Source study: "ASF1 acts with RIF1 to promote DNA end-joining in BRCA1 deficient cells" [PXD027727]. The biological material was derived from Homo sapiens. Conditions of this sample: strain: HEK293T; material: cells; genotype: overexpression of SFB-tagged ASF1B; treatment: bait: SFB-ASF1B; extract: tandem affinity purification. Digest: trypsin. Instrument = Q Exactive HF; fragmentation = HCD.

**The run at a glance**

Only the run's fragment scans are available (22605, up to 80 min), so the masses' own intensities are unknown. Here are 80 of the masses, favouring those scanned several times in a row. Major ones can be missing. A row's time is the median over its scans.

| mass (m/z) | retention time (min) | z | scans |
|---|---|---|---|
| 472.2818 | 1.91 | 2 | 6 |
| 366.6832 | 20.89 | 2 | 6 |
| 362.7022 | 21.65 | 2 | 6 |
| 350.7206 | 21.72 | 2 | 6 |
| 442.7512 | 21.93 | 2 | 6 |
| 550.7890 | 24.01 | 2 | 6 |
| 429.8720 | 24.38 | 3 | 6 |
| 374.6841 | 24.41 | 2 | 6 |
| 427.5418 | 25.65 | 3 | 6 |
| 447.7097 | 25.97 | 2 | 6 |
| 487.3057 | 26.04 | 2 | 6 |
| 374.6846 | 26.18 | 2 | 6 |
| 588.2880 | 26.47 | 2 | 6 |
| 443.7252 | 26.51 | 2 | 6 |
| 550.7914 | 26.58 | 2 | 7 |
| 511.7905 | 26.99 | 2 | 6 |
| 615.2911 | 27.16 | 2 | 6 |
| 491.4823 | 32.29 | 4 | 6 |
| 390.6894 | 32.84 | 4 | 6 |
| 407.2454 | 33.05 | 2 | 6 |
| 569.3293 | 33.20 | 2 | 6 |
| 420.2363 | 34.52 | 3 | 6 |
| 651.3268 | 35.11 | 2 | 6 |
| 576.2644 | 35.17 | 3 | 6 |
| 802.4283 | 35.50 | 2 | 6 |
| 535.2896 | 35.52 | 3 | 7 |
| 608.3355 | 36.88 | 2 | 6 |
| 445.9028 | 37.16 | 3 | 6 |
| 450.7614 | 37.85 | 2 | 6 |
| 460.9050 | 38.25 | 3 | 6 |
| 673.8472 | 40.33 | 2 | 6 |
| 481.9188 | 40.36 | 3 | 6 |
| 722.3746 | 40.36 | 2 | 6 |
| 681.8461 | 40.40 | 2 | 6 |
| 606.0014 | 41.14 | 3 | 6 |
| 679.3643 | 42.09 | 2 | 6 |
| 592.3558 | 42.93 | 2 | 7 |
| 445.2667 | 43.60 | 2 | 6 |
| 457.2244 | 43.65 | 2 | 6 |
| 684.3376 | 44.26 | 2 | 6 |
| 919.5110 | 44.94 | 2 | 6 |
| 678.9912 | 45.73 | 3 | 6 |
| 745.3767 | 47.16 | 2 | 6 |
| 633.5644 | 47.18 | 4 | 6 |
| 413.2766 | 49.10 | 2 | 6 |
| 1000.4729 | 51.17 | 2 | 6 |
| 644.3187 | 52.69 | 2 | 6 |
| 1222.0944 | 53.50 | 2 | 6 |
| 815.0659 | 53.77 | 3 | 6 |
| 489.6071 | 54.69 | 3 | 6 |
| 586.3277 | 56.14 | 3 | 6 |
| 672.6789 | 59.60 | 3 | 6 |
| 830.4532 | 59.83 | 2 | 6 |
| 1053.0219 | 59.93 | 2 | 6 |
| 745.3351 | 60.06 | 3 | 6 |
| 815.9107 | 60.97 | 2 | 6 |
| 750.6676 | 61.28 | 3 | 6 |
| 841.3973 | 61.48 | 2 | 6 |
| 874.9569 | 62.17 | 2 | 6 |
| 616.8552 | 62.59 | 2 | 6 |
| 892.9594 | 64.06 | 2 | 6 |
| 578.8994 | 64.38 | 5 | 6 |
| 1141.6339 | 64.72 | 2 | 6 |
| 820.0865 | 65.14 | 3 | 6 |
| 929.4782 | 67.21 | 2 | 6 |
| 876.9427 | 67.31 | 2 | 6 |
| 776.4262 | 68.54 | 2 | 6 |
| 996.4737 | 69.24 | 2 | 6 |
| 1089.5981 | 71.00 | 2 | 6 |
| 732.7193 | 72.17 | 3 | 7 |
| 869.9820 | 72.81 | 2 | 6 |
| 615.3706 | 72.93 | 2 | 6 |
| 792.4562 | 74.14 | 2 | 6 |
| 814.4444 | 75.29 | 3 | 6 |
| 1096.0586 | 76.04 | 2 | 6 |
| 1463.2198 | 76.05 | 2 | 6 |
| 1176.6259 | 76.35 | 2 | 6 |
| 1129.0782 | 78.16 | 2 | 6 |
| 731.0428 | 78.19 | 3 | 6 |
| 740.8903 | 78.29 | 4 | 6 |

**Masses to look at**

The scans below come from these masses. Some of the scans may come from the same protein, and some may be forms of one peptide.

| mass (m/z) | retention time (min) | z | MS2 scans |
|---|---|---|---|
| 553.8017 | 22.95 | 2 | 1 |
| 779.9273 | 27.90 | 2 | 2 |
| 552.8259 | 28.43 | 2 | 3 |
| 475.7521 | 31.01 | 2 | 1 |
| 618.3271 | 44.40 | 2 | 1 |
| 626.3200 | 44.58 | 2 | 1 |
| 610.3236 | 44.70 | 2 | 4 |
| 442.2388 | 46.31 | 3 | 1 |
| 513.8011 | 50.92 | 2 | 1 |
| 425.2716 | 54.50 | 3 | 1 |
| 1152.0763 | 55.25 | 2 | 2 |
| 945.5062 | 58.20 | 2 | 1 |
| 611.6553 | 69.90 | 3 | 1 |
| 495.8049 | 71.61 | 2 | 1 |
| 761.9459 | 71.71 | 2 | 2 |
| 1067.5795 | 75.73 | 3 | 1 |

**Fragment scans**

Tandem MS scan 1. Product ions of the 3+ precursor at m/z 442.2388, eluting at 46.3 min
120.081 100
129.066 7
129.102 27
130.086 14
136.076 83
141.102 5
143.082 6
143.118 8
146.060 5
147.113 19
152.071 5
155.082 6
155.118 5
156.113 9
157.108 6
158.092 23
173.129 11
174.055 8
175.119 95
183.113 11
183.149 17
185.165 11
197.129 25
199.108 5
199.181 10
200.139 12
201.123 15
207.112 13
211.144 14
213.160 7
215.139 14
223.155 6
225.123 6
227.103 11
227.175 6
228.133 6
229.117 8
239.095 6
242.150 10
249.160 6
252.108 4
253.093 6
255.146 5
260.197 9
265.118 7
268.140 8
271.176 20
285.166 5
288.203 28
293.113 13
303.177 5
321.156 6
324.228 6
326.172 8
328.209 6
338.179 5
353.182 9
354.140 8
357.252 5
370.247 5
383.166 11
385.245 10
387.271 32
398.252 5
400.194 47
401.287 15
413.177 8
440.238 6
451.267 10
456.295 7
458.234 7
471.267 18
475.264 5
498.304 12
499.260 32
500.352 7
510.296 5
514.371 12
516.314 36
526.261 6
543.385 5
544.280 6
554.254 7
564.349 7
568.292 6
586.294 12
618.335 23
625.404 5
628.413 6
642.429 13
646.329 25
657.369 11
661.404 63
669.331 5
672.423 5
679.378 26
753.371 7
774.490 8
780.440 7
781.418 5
First choice: QRDVFYEVLR (high)
Source protein: Codanin-1 (CDAN1, Q8IWY9)
Fragment assignments:
  175.119 y1
  288.203 y2
  387.271 y3
  516.314 y4
  679.378 y5
  285.166 b2
  400.194 b3
  499.260 b4
  646.329 b5
  157.108 y1-H2O
  158.092 y1-NH3
  271.176 y2-NH3
  370.247 y3-NH3
  498.304 y4-H2O
  268.140 b2-NH3
  383.166 b3-NH3
  471.267 a4
  618.335 a5
  185.165 int. VL-CO
  201.123 int. EV-CO
  213.160 int. VL
  229.117 int. EV
  265.118 int. YE-CO
  293.113 int. YE
  120.081 immonium F
  136.076 immonium Y

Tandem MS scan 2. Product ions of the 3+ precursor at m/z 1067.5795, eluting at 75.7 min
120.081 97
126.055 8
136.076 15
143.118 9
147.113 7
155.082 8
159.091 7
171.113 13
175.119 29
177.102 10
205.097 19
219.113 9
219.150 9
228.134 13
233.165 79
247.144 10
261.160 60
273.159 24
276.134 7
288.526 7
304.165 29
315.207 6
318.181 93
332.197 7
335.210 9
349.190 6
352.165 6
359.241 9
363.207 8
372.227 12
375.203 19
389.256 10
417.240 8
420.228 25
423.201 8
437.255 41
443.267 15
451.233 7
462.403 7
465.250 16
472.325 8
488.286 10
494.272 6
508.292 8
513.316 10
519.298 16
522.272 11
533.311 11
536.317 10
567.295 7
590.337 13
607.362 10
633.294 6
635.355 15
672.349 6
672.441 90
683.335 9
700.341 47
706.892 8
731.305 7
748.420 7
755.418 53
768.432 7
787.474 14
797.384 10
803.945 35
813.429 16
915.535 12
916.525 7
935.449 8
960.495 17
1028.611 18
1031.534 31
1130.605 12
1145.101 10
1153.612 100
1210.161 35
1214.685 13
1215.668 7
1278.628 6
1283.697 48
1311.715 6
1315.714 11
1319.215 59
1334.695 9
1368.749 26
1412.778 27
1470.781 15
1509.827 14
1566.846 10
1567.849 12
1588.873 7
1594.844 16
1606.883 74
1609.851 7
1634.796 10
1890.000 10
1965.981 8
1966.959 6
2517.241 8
First choice: FLGFVAFLPYRGPEPPPTGELQDSILALR (high)
Source protein: Codanin-1 (CDAN1, Q8IWY9)
Fragment assignments:
  175.119 y1
  359.241 y3
  472.325 y4
  672.441 y6
  787.474 y7
  915.535 y8
  1028.611 y9
  1214.685 y11
  1315.714 y12
  1412.778 y13
  706.892 y13²⁺
  1509.827 y14
  755.418 y14²⁺
  1606.883 y15
  803.945 y15²⁺
  1890.000 y18
  1153.612 y21²⁺
  1210.161 y22²⁺
  1283.697 y23²⁺
  1319.215 y24²⁺
  1470.781 y27²⁺
  261.160 b2
  318.181 b3
  465.250 b4
  635.355 b6
  1311.715 b11
  1368.749 b12
  1594.844 b14
  1588.873 y15-H2O
  1145.101 y21-NH3²⁺
  233.165 a2
  437.255 a4
  607.362 a6
  1566.846 a14
  143.118 int. LG-CO
  155.082 int. GP
  171.113 int. LG
  177.102 int. GF-CO
  205.097 int. GF
  219.113 int. AF
  219.150 int. FV-CO
  247.144 int. FV
  304.165 int. GFV
  332.197 int. AFL
  375.203 int. GFVA
  700.341 int. PYRGPE
  120.081 immonium F
  136.076 immonium Y
  1567.849 a14+i

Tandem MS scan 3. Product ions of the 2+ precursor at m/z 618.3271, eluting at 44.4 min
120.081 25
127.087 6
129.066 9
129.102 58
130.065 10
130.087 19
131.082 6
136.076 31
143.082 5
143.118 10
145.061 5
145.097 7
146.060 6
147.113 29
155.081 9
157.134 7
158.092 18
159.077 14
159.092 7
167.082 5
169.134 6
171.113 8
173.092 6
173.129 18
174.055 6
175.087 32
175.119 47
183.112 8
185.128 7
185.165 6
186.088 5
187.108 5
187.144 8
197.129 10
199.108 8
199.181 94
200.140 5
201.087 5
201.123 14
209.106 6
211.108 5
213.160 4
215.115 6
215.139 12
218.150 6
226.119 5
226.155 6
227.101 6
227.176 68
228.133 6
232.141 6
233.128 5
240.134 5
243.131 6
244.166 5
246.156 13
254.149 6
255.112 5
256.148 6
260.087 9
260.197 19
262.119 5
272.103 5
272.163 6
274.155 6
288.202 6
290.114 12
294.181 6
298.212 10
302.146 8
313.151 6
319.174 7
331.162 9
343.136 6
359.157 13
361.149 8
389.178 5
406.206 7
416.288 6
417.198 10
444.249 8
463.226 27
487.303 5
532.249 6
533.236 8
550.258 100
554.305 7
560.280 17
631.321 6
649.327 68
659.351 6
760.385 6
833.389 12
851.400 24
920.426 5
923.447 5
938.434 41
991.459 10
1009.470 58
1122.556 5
First choice: LLASW(+15.99)VSGSSGR (fairly high)
Source protein: Codanin-1 (CDAN1, Q8IWY9)
Fragment assignments:
  175.119 y1
  232.141 y2
  319.174 y3
  406.206 y4
  463.226 y5
  550.258 y6
  649.327 y7
  851.400 y8
  938.434 y9
  1009.470 y10
  1122.556 y11
  227.176 b2
  298.212 b3
  158.092 y1-NH3
  215.115 y2-NH3
  302.146 y3-NH3
  389.178 y4-NH3
  532.249 y6-H2O
  533.236 y6-NH3
  631.321 y7-H2O
  833.389 y8-H2O
  417.198 y8-H2O²⁺
  920.426 y9-H2O
  991.459 y10-H2O
  199.181 a2
  131.082 int. AS-CO
  145.061 int. SG
  157.134 int. LA-CO
  159.077 int. AS
  185.128 int. LA
  187.108 int. VS
  254.149 int. LAS-H2O
  262.119 int. SW(+15.99)-CO
  272.103 int. SW(+15.99)-H2O
  272.163 int. LAS
  290.114 int. SW(+15.99)
  331.162 int. VSGS
  361.149 int. ASW(+15.99)
  159.092 immonium W

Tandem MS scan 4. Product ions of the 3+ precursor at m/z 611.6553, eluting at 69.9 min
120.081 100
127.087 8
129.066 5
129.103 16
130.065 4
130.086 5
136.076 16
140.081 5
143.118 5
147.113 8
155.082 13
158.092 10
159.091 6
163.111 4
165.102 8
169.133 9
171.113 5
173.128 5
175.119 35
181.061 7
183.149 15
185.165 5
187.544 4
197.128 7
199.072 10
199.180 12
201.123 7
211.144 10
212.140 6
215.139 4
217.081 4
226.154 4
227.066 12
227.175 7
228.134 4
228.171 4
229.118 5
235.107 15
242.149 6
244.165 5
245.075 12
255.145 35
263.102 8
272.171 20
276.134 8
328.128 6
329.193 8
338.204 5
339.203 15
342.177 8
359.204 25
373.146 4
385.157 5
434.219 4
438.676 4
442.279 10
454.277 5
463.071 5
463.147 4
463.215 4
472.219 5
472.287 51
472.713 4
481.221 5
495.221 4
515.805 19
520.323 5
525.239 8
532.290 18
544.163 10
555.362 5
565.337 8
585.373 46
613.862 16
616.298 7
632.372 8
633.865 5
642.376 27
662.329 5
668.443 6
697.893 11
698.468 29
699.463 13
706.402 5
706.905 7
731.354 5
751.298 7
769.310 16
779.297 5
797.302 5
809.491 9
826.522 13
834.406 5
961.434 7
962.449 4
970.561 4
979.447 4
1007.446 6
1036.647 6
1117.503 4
First choice: EDFQGPVPLQLLLSPR and an aluminium ion in place of three protons (+23.958 Da), position not fixed by the fragments (fairly high)
Source protein: Codanin-1 (CDAN1, Q8IWY9)
Fragment assignments:
  175.119 y1
  272.171 y2
  359.204 y3
  472.287 y4
  585.373 y5
  698.468 y6
  826.522 y7
  1036.647 y9
  544.163 b4
  797.302 b7
  1007.446 b9
  158.092 y1-NH3
  255.145 y2-NH3
  342.177 y3-NH3
  454.277 y4-H2O
  228.134 y4-NH3²⁺
  809.491 y7-NH3
  779.297 b7-H2O
  1117.503 b10-H2O
  769.310 a7
  979.447 a9
  127.087 int. GP-CO
  155.082 int. GP
  169.133 int. PV-CO
  173.128 int. LS-CO
  183.149 int. PL-CO
  197.128 int. PV
  199.180 int. LL-CO
  201.123 int. LS
  211.144 int. PL
  227.175 int. LL
  235.107 int. DF-CO
  242.149 int. LQ
  263.102 int. DF
  276.134 int. FQ
  339.203 int. PLQ
  120.081 immonium F

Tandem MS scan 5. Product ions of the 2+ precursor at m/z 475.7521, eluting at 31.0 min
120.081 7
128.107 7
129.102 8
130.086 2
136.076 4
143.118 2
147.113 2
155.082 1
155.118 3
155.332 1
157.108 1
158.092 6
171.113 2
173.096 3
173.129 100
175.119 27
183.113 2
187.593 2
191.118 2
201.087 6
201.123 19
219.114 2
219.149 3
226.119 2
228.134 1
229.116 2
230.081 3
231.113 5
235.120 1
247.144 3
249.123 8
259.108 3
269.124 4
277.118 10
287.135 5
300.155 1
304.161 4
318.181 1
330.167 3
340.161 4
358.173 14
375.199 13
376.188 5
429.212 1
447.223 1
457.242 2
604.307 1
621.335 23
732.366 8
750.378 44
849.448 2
First choice: TVEFVAER (high)
Source protein: Codanin-1 (CDAN1, Q8IWY9)
Fragment assignments:
  175.119 y1
  304.161 y2
  375.199 y3
  621.335 y5
  750.378 y6
  849.448 y7
  201.123 b2
  330.167 b3
  157.108 y1-H2O
  158.092 y1-NH3
  287.135 y2-NH3
  358.173 y3-NH3
  457.242 y4-NH3
  604.307 y5-NH3
  732.366 y6-H2O
  183.113 b2-H2O
  173.129 a2
  143.118 int. VA-CO
  171.113 int. VA
  201.087 int. AE
  219.149 int. FV-CO
  229.116 int. VE
  247.144 int. FV
  249.123 int. EF-CO
  259.108 int. EF-H2O
  277.118 int. EF
  300.155 int. VAE
  318.181 int. FVA
  376.188 int. VEF
  447.223 int. EFVA
  120.081 immonium F

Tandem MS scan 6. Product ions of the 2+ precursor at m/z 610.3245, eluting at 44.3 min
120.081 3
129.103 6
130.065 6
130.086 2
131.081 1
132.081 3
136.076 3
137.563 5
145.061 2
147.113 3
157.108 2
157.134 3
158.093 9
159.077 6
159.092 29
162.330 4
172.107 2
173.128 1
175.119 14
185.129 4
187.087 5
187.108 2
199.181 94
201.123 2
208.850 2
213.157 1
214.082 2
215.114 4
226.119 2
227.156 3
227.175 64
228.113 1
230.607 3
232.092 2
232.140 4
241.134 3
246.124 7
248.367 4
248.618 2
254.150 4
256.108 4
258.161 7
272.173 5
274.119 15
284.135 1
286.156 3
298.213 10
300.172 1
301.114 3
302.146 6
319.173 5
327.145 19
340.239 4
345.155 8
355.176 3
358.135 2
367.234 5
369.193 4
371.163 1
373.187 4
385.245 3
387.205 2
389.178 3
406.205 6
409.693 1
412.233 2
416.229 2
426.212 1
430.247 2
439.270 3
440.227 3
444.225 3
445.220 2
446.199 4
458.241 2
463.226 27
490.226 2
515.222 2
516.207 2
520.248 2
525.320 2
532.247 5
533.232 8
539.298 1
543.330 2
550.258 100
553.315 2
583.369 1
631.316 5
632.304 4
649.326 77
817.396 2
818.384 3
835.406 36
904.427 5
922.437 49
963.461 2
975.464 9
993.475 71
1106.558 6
Against scan 3, the neutral mass is about 16.01 Da lighter. Recurring here: that scan's b3, y1, y2, y3, y4, y5, y6 and y7. Shifted by that mass: that scan's y8 to 835.406, y9 to 922.437, y10 to 993.475, y11 to 1106.558.
First choice: LLASWVSGSSGR (high)
Source protein: Codanin-1 (CDAN1, Q8IWY9)
Fragment assignments:
  175.119 y1
  232.140 y2
  319.173 y3
  406.205 y4
  463.226 y5
  550.258 y6
  649.326 y7
  835.406 y8
  922.437 y9
  993.475 y10
  1106.558 y11
  227.175 b2
  298.213 b3
  385.245 b4
  157.108 y1-H2O
  158.093 y1-NH3
  215.114 y2-NH3
  302.146 y3-NH3
  389.178 y4-NH3
  445.220 y5-H2O
  446.199 y5-NH3
  532.247 y6-H2O
  533.232 y6-NH3
  631.316 y7-H2O
  632.304 y7-NH3
  817.396 y8-H2O
  818.384 y8-NH3
  409.693 y8-NH3²⁺
  904.427 y9-H2O
  975.464 y10-H2O
  367.234 b4-H2O
  553.315 b5-H2O
  199.181 a2
  131.081 int. AS-CO
  145.061 int. SG
  157.134 int. LA-CO
  159.077 int. AS
  185.129 int. LA
  187.108 int. VS
  214.082 int. SGS-H2O
  232.092 int. SGS
  246.124 int. SW-CO
  256.108 int. SW-H2O
  258.161 int. WV-CO
  274.119 int. SW
  286.156 int. WV
  327.145 int. ASW-H2O
  345.155 int. ASW
  355.176 int. SWV-H2O
  373.187 int. SWV
  444.225 int. ASWV
  458.241 int. LASW
  159.092 immonium W

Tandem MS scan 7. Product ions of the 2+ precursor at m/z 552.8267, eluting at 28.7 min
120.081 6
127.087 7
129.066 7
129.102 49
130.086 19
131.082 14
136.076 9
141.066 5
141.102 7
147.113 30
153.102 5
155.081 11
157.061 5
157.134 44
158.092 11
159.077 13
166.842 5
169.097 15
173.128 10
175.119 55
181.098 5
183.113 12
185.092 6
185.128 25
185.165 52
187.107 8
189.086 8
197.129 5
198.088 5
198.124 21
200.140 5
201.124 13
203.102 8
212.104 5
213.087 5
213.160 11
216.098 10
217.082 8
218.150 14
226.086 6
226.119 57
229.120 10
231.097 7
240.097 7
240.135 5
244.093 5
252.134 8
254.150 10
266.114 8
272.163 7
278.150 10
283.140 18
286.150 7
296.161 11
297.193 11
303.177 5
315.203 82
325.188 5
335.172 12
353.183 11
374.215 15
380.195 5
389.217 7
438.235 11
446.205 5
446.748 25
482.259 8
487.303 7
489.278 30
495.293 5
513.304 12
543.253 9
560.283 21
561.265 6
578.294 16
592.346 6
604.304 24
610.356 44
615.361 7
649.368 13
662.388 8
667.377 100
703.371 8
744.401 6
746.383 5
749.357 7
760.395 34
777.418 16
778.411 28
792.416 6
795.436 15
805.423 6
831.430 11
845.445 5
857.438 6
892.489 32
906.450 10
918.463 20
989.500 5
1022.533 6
First choice: VLPQGPPTPAK (high)
Source protein: Codanin-1 (CDAN1, Q8IWY9)
Fragment assignments:
  147.113 y1
  218.150 y2
  315.203 y3
  513.304 y5
  610.356 y6
  667.377 y7
  795.436 y8
  892.489 y9
  446.748 y9²⁺
  213.160 b2
  495.293 b5
  592.346 b6
  129.102 y1-H2O
  130.086 y1-NH3
  200.140 y2-H2O
  201.124 y2-NH3
  297.193 y3-H2O
  649.368 y7-H2O
  325.188 y7-H2O²⁺
  777.418 y8-H2O
  778.411 y8-NH3
  389.217 y8-H2O²⁺
  438.235 y9-NH3²⁺
  185.165 a2
  252.134 int. GPP
  278.150 int. PPT-H2O
  283.140 int. PQG
  296.161 int. PPT
  353.183 int. GPPT
  380.195 int. PQGP
  578.294 int. PQGPPT
Probably mixed in: LASAGVDTNVR/2 at m/z 551.80, with y1 175.119, b2 185.128, b3 272.163, y4 489.278, y5 604.304, y6 703.371, y7 760.395, y8 831.430, y9 918.463, y10 989.500

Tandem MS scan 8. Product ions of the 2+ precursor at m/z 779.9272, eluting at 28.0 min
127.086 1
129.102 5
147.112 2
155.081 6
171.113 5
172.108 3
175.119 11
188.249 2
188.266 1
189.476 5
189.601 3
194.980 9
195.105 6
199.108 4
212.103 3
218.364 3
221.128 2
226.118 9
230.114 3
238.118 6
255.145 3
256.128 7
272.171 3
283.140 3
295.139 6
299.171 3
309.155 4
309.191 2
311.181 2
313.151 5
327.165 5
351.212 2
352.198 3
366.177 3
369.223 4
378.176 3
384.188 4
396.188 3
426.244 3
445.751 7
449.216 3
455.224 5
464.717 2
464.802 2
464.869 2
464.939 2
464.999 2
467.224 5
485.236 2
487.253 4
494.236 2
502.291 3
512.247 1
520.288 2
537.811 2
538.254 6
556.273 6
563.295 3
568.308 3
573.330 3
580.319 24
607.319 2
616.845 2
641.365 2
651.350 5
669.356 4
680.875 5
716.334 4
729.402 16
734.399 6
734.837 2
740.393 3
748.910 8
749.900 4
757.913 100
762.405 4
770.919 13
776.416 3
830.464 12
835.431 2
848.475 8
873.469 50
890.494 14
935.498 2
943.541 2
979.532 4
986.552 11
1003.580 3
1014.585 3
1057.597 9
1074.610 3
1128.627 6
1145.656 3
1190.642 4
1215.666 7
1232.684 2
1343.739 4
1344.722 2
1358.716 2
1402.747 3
First choice: TPGASAALPGRPGGPPR (high)
Source protein: Codanin-1 (CDAN1, Q8IWY9)
Fragment assignments:
  175.119 y1
  272.171 y2
  369.223 y3
  426.244 y4
  580.319 y6
  890.494 y9
  445.751 y9²⁺
  1003.580 y10
  502.291 y10²⁺
  1074.610 y11
  537.811 y11²⁺
  1145.656 y12
  573.330 y12²⁺
  1232.684 y13
  616.845 y13²⁺
  680.875 y15²⁺
  729.402 y16²⁺
  199.108 b2
  256.128 b3
  327.165 b4
  485.236 b6
  556.273 b7
  669.356 b8
  979.532 b11
  255.145 y2-NH3
  351.212 y3-H2O
  352.198 y3-NH3
  563.295 y6-NH3
  776.416 y8-NH3
  873.469 y9-NH3
  986.552 y10-NH3
  1057.597 y11-NH3
  1128.627 y12-NH3
  1215.666 y13-NH3
  238.118 b3-H2O
  309.155 b4-H2O
  396.188 b5-H2O
  467.224 b6-H2O
  651.350 b8-H2O
  171.113 a2
  299.171 a4
  641.365 a8
  770.919 p-H2O²⁺
  127.086 int. PG-CO
  155.081 int. PG
  212.103 int. PGG
  226.118 int. PGA
  230.114 int. ASA
  311.181 int. PGR
  313.151 int. PGAS
  384.188 int. PGASA
  455.224 int. PGASAA

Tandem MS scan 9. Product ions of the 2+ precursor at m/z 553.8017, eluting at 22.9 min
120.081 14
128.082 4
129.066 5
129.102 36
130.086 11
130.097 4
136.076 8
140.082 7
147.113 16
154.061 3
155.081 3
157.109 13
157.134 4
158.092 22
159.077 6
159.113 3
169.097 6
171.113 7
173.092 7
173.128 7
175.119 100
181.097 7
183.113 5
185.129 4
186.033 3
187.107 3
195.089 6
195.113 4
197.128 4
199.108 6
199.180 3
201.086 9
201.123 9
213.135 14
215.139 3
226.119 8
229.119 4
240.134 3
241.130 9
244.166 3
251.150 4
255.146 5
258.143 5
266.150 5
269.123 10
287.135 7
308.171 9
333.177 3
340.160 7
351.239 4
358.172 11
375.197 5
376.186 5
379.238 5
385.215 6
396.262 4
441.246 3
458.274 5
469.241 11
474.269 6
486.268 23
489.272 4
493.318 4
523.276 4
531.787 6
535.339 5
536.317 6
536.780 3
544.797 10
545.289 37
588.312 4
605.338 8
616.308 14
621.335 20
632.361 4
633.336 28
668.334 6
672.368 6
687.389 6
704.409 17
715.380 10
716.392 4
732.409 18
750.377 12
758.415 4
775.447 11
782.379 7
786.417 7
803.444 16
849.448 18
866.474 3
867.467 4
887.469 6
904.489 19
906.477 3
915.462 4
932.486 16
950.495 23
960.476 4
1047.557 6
Against scan 5, this peptide measures about 156.10 Da heavier. Shared peaks include that scan's y1, y3, y5, y6 and y7. Shifted by that mass: scan 5's b3 to 486.268 (b4 here).
First choice: RTVEFVAER (high)
Source protein: Codanin-1 (CDAN1, Q8IWY9)
Fragment assignments:
  175.119 y1
  375.197 y3
  474.269 y4
  621.335 y5
  750.377 y6
  849.448 y7
  950.495 y8
  486.268 b4
  633.336 b5
  732.409 b6
  803.444 b7
  932.486 b8
  157.109 y1-H2O
  158.092 y1-NH3
  287.135 y2-NH3
  358.172 y3-NH3
  241.130 b2-NH3
  469.241 b4-NH3
  616.308 b5-NH3
  308.171 b5-H2O²⁺
  715.380 b6-NH3
  786.417 b7-NH3
  915.462 b8-NH3
  458.274 a4
  605.338 a5
  704.409 a6
  775.447 a7
  904.489 a8
  544.797 p-H2O²⁺
  545.289 p-NH3²⁺
  171.113 int. VA
  173.092 int. AE-CO
  173.128 int. TV-CO
  183.113 int. TV-H2O
  201.086 int. AE
  201.123 int. TV
  229.119 int. VE
  376.186 int. VEF
  120.081 immonium F

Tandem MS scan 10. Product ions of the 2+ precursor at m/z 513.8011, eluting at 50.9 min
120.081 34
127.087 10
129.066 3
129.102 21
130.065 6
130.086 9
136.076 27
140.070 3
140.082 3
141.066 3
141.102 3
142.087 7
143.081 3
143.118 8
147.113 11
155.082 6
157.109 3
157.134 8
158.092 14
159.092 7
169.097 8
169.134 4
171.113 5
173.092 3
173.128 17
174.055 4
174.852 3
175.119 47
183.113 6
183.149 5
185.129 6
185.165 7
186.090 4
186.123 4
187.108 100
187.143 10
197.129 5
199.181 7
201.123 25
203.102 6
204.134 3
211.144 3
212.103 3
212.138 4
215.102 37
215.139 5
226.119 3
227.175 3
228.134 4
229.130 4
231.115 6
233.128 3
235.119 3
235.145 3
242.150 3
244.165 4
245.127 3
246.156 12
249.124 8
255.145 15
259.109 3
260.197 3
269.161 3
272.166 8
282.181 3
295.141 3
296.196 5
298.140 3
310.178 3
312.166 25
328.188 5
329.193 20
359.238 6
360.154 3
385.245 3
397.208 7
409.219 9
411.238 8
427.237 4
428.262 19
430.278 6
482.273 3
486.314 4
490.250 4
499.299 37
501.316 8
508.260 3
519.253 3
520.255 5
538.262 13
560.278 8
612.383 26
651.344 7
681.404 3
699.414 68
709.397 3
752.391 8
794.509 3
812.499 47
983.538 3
First choice: DVLSLAVGPR (high)
Source protein: Codanin-1 (CDAN1, Q8IWY9)
Fragment assignments:
  175.119 y1
  329.193 y3
  428.262 y4
  499.299 y5
  612.383 y6
  699.414 y7
  812.499 y8
  215.102 b2
  328.188 b3
  157.109 y1-H2O
  158.092 y1-NH3
  255.145 y2-NH3
  312.166 y3-NH3
  411.238 y4-NH3
  482.273 y5-NH3
  681.404 y7-H2O
  310.178 b3-H2O
  397.208 b4-H2O
  187.108 a2
  127.087 int. GP-CO
  143.118 int. AV-CO
  155.082 int. GP
  157.134 int. LA-CO
  171.113 int. AV
  173.128 int. LS-CO
  183.113 int. LS-H2O
  185.129 int. LA
  201.123 int. LS
  228.134 int. AVG
  385.245 int. LSLA
Probably mixed in: EFTLEFSR/2 at m/z 514.76, with y3 409.219, y4 538.262, y5 651.344, y6 752.391

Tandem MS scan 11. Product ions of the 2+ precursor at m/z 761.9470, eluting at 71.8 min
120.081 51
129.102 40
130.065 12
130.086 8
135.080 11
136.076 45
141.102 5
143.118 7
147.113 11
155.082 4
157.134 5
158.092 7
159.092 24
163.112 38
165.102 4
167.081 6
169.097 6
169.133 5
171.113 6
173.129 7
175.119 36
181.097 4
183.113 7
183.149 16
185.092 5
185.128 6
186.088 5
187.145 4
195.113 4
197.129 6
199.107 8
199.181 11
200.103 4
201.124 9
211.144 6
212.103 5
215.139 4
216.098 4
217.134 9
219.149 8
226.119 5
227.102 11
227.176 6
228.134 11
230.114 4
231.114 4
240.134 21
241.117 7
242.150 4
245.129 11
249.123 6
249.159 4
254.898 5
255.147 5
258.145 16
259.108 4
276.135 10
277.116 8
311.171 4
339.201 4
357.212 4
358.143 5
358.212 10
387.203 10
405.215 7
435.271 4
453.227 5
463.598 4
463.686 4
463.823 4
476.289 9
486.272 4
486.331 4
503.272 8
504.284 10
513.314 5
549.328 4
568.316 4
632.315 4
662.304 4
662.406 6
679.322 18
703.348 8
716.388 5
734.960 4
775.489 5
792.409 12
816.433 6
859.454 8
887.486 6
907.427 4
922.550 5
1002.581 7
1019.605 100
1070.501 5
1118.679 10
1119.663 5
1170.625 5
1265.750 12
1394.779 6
First choice: KEFVPFLLNFLR (high)
Source protein: Codanin-1 (CDAN1, Q8IWY9)
Fragment assignments:
  175.119 y1
  435.271 y3
  662.406 y5
  775.489 y6
  922.550 y7
  1019.605 y8
  1118.679 y9
  1265.750 y10
  1394.779 y11
  258.145 b2
  405.215 b3
  504.284 b4
  158.092 y1-NH3
  1002.581 y8-NH3
  240.134 b2-H2O
  241.117 b2-NH3
  387.203 b3-H2O
  486.272 b4-H2O
  476.289 a4
  358.212 int. PFL
  120.081 immonium F

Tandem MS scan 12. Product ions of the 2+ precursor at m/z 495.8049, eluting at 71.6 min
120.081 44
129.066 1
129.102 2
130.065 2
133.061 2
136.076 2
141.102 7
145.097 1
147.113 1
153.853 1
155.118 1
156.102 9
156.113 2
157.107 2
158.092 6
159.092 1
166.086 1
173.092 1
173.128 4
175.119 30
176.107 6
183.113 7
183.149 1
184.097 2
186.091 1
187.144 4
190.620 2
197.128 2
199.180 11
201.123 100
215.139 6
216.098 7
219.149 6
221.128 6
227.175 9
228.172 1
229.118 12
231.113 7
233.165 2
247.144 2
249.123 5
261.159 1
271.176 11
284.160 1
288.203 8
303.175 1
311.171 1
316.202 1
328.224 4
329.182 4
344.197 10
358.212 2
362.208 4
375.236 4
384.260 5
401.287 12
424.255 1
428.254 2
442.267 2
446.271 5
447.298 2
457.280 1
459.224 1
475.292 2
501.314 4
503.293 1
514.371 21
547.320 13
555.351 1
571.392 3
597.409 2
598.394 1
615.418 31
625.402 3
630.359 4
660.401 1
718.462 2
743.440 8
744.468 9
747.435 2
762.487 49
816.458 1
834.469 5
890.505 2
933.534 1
First choice: DIFTLLLR (high)
Source protein: Codanin-1 (CDAN1, Q8IWY9)
Fragment assignments:
  175.119 y1
  288.203 y2
  401.287 y3
  514.371 y4
  615.418 y5
  762.487 y6
  229.118 b2
  157.107 y1-H2O
  158.092 y1-NH3
  271.176 y2-NH3
  384.260 y3-NH3
  597.409 y5-H2O
  598.394 y5-NH3
  459.224 b4-H2O
  201.123 a2
  187.144 int. TL-CO
  197.128 int. TL-H2O
  215.139 int. TL
  221.128 int. FT-CO
  231.113 int. FT-H2O
  233.165 int. IF-CO
  249.123 int. FT
  261.159 int. IF
  328.224 int. TLL
  344.197 int. IFT-H2O
  362.208 int. IFT
  475.292 int. IFTL
  120.081 immonium F
Probably mixed in: LISQIVSSITASLR/3 at m/z 496.63, with b2 227.175, y3 375.236, b4 442.267, y4 446.271, y5 547.320, b5 555.351, y6 660.401, y7 747.435, y8 834.469, y9 933.534

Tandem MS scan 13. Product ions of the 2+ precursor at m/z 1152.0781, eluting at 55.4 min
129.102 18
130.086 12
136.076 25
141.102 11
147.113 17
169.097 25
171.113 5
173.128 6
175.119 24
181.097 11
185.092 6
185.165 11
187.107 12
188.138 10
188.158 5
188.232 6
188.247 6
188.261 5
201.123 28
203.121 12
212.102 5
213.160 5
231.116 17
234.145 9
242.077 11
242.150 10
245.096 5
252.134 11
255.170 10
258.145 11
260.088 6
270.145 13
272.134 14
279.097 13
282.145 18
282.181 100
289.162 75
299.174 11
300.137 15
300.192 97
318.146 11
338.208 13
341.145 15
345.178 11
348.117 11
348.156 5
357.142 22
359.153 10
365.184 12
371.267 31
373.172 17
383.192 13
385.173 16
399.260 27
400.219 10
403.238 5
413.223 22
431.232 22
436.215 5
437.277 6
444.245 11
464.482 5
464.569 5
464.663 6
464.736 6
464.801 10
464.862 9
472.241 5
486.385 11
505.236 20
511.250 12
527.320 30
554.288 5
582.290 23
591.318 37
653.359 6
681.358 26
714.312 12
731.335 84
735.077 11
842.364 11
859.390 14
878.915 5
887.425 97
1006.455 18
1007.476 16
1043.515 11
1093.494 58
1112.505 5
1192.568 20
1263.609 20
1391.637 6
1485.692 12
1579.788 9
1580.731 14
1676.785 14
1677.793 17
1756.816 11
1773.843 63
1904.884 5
First choice: VSLVMPPSTQAVSFQPETDNR (high)
Source protein: Codanin-1 (CDAN1, Q8IWY9)
Fragment assignments:
  175.119 y1
  289.162 y2
  505.236 y4
  731.335 y6
  859.390 y7
  1006.455 y8
  1093.494 y9
  1192.568 y10
  1263.609 y11
  1676.785 y15
  1773.843 y16
  887.425 y16²⁺
  1904.884 y17
  187.107 b2
  300.192 b3
  399.260 b4
  272.134 y2-NH3
  714.312 y6-NH3
  842.364 y7-NH3
  1756.816 y16-NH3
  878.915 y16-NH3²⁺
  169.097 b2-H2O
  282.181 b3-H2O
  371.267 a4
  171.113 int. AV
  173.128 int. SL-CO
  185.092 int. PS
  185.165 int. LV-CO
  201.123 int. SL
  203.121 int. VM-CO
  213.160 int. LV
  231.116 int. VM
  258.145 int. AVS
  282.145 int. PPS
  299.174 int. QAV
  383.192 int. PPST
  400.219 int. TQAV
  431.232 int. SLVM
  511.250 int. PPSTQ
  582.290 int. PPSTQA
  1677.793 y15+i

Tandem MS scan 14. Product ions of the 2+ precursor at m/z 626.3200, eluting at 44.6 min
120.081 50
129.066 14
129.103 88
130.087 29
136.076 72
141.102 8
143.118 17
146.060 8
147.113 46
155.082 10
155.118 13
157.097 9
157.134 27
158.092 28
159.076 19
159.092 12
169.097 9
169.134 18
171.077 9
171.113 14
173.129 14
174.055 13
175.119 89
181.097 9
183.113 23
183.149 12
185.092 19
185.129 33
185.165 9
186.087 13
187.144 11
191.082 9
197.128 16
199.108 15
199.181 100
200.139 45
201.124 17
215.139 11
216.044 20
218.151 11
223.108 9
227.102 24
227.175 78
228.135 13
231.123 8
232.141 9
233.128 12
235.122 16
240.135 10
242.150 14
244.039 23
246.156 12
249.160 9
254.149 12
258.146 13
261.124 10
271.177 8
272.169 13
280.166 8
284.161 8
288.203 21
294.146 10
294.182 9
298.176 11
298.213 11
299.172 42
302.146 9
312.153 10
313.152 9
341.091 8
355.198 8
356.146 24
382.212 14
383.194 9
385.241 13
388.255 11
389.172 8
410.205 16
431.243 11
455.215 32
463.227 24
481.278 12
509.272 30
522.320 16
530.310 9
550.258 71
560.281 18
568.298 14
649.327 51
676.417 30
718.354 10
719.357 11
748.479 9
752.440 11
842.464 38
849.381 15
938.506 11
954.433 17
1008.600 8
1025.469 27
Against scan 6, this peptide measures about 31.99 Da heavier. Recurring here: that scan's b2, b3, b4, y1, y2, y5, y6 and y7. Shifted by that mass: that scan's y9 to 954.433, y10 to 1025.469.
First choice: LLASW(+31.99)VSGSSGR (fairly high)
Source protein: Codanin-1 (CDAN1, Q8IWY9)
Fragment assignments:
  175.119 y1
  232.141 y2
  463.227 y5
  550.258 y6
  649.327 y7
  954.433 y9
  1025.469 y10
  227.175 b2
  298.213 b3
  385.241 b4
  158.092 y1-NH3
  302.146 y3-NH3
  849.381 y8-H2O
  199.181 a2
  159.092 immonium W

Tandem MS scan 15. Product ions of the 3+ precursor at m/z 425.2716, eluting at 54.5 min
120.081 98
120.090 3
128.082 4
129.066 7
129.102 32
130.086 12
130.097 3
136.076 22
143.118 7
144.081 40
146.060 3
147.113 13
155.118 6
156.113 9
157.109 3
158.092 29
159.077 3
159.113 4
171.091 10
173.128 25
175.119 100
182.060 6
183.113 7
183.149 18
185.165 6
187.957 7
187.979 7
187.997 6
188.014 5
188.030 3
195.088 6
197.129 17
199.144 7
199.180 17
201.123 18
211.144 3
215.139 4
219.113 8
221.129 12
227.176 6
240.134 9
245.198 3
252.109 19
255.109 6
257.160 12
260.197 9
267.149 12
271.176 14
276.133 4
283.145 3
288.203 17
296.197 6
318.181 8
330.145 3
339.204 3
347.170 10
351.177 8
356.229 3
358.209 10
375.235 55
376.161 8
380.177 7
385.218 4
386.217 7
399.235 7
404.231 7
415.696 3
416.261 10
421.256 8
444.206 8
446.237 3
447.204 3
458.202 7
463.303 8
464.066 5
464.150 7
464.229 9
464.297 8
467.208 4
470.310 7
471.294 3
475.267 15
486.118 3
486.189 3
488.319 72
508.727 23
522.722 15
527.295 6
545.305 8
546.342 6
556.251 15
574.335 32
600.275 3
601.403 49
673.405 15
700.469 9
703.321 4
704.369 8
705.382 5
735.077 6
First choice: KQFAVVLLSLR (high)
Source protein: Codanin-1 (CDAN1, Q8IWY9)
Fragment assignments:
  175.119 y1
  288.203 y2
  375.235 y3
  488.319 y4
  601.403 y5
  700.469 y6
  257.160 b2
  404.231 b3
  475.267 b4
  574.335 b5
  673.405 b6
  157.109 y1-H2O
  158.092 y1-NH3
  271.176 y2-NH3
  358.209 y3-NH3
  470.310 y4-H2O
  471.294 y4-NH3
  240.134 b2-NH3
  120.081 b2-H2O²⁺
  386.217 b3-H2O
  546.342 a5
  173.128 int. LS-CO
  183.113 int. LS-H2O
  199.144 int. VV
  199.180 int. LL-CO
  201.123 int. LS
  219.113 int. FA
  227.176 int. LL
  276.133 int. QF
  318.181 int. FAV
  347.170 int. QFA
  446.237 int. QFAV

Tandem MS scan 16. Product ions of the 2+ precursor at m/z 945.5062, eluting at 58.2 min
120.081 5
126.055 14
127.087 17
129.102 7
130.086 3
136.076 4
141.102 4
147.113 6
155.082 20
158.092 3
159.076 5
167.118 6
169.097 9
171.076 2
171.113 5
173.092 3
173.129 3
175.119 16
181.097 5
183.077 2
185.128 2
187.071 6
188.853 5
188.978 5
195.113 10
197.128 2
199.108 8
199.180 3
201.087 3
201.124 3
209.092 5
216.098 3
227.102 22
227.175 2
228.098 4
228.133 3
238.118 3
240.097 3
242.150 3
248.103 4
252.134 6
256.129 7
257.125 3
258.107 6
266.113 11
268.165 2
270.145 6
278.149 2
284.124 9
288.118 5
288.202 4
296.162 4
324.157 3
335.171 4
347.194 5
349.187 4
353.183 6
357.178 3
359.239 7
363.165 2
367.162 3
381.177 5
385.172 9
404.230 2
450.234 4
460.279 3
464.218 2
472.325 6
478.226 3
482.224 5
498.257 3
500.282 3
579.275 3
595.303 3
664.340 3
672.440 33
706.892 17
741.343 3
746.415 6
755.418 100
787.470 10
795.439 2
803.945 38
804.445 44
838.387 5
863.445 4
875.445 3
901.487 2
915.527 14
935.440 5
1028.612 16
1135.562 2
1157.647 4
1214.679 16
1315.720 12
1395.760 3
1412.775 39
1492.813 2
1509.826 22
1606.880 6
Compared with scan 2, this peptide measures about 1310.72 Da lighter. Shared peaks include scan 2's y11, y12, y13, y13²⁺, y14, y14²⁺, y15 and y15²⁺. Shifted by that mass: scan 2's b14 to 284.124 (b3 here).
First choice: GPEPPPTGELQDSILALR (high)
Source protein: Codanin-1 (CDAN1, Q8IWY9)
Fragment assignments:
  175.119 y1
  288.202 y2
  359.239 y3
  472.325 y4
  672.440 y6
  787.470 y7
  915.527 y8
  1028.612 y9
  1157.647 y10
  1214.679 y11
  1315.720 y12
  1412.775 y13
  706.892 y13²⁺
  1509.826 y14
  755.418 y14²⁺
  1606.880 y15
  803.945 y15²⁺
  155.082 b2
  284.124 b3
  381.177 b4
  478.226 b5
  158.092 y1-NH3
  1395.760 y13-NH3
  1492.813 y14-NH3
  746.415 y14-H2O²⁺
  266.113 b3-H2O
  363.165 b4-H2O
  127.087 a2
  256.129 a3
  353.183 a4
  450.234 a5
  159.076 int. TG
  167.118 int. PP-CO
  171.113 int. PT-CO
  173.129 int. SI-CO
  181.097 int. PT-H2O
  185.128 int. LA
  187.071 int. GE
  195.113 int. PP
  199.108 int. PT
  199.180 int. IL-CO
  201.124 int. SI
  209.092 int. PE-H2O
  227.102 int. PE
  227.175 int. IL
  242.150 int. LQ
  278.149 int. PPT-H2O
  288.118 int. TGE
  296.162 int. PPT
  324.157 int. PEP
  357.178 int. LQD
  385.172 int. PTGE
  482.224 int. PPTGE
  498.257 int. PTGEL
  579.275 int. PPPTGE
  804.445 y15²⁺+i

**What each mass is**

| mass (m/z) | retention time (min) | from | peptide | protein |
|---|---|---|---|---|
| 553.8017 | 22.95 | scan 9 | RTVEFVAER | CDAN1 |
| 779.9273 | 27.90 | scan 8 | TPGASAALPGRPGGPPR | CDAN1 |
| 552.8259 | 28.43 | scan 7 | VLPQGPPTPAK | CDAN1 |
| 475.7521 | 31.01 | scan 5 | TVEFVAER | CDAN1 |
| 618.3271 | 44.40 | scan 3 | LLASW(+15.99)VSGSSGR | CDAN1 |
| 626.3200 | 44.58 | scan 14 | LLASW(+31.99)VSGSSGR | CDAN1 |
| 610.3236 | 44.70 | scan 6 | LLASWVSGSSGR | CDAN1 |
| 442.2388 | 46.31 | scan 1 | QRDVFYEVLR | CDAN1 |
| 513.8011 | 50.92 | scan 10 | DVLSLAVGPR | CDAN1 |
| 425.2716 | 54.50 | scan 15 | KQFAVVLLSLR | CDAN1 |
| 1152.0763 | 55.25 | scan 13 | VSLVMPPSTQAVSFQPETDNR | CDAN1 |
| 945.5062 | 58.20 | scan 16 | GPEPPPTGELQDSILALR | CDAN1 |
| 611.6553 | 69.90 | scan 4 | EDFQGPVPLQLLLSPR, carrying an aluminium ion in place of three protons (+23.958 Da) at an undetermined site | CDAN1 |
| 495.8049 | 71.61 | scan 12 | DIFTLLLR | CDAN1 |
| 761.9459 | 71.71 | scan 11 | KEFVPFLLNFLR | CDAN1 |
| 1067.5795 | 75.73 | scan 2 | FLGFVAFLPYRGPEPPPTGELQDSILALR | CDAN1 |

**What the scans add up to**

- Scans 1, 2, 3, 4, 5, 6, 7, 8, 9, 10, 11, 12, 13, 14, 15 and 16: 14 peptides of Codanin-1 (CDAN1, Q8IWY9). These scans cover residues 47-58, 64-91, 420-440, 455-464, 624-634, 639-667, 715-722, 808-819, 864-872, 1033-1042 and 1123-1138 of its 1227 residues.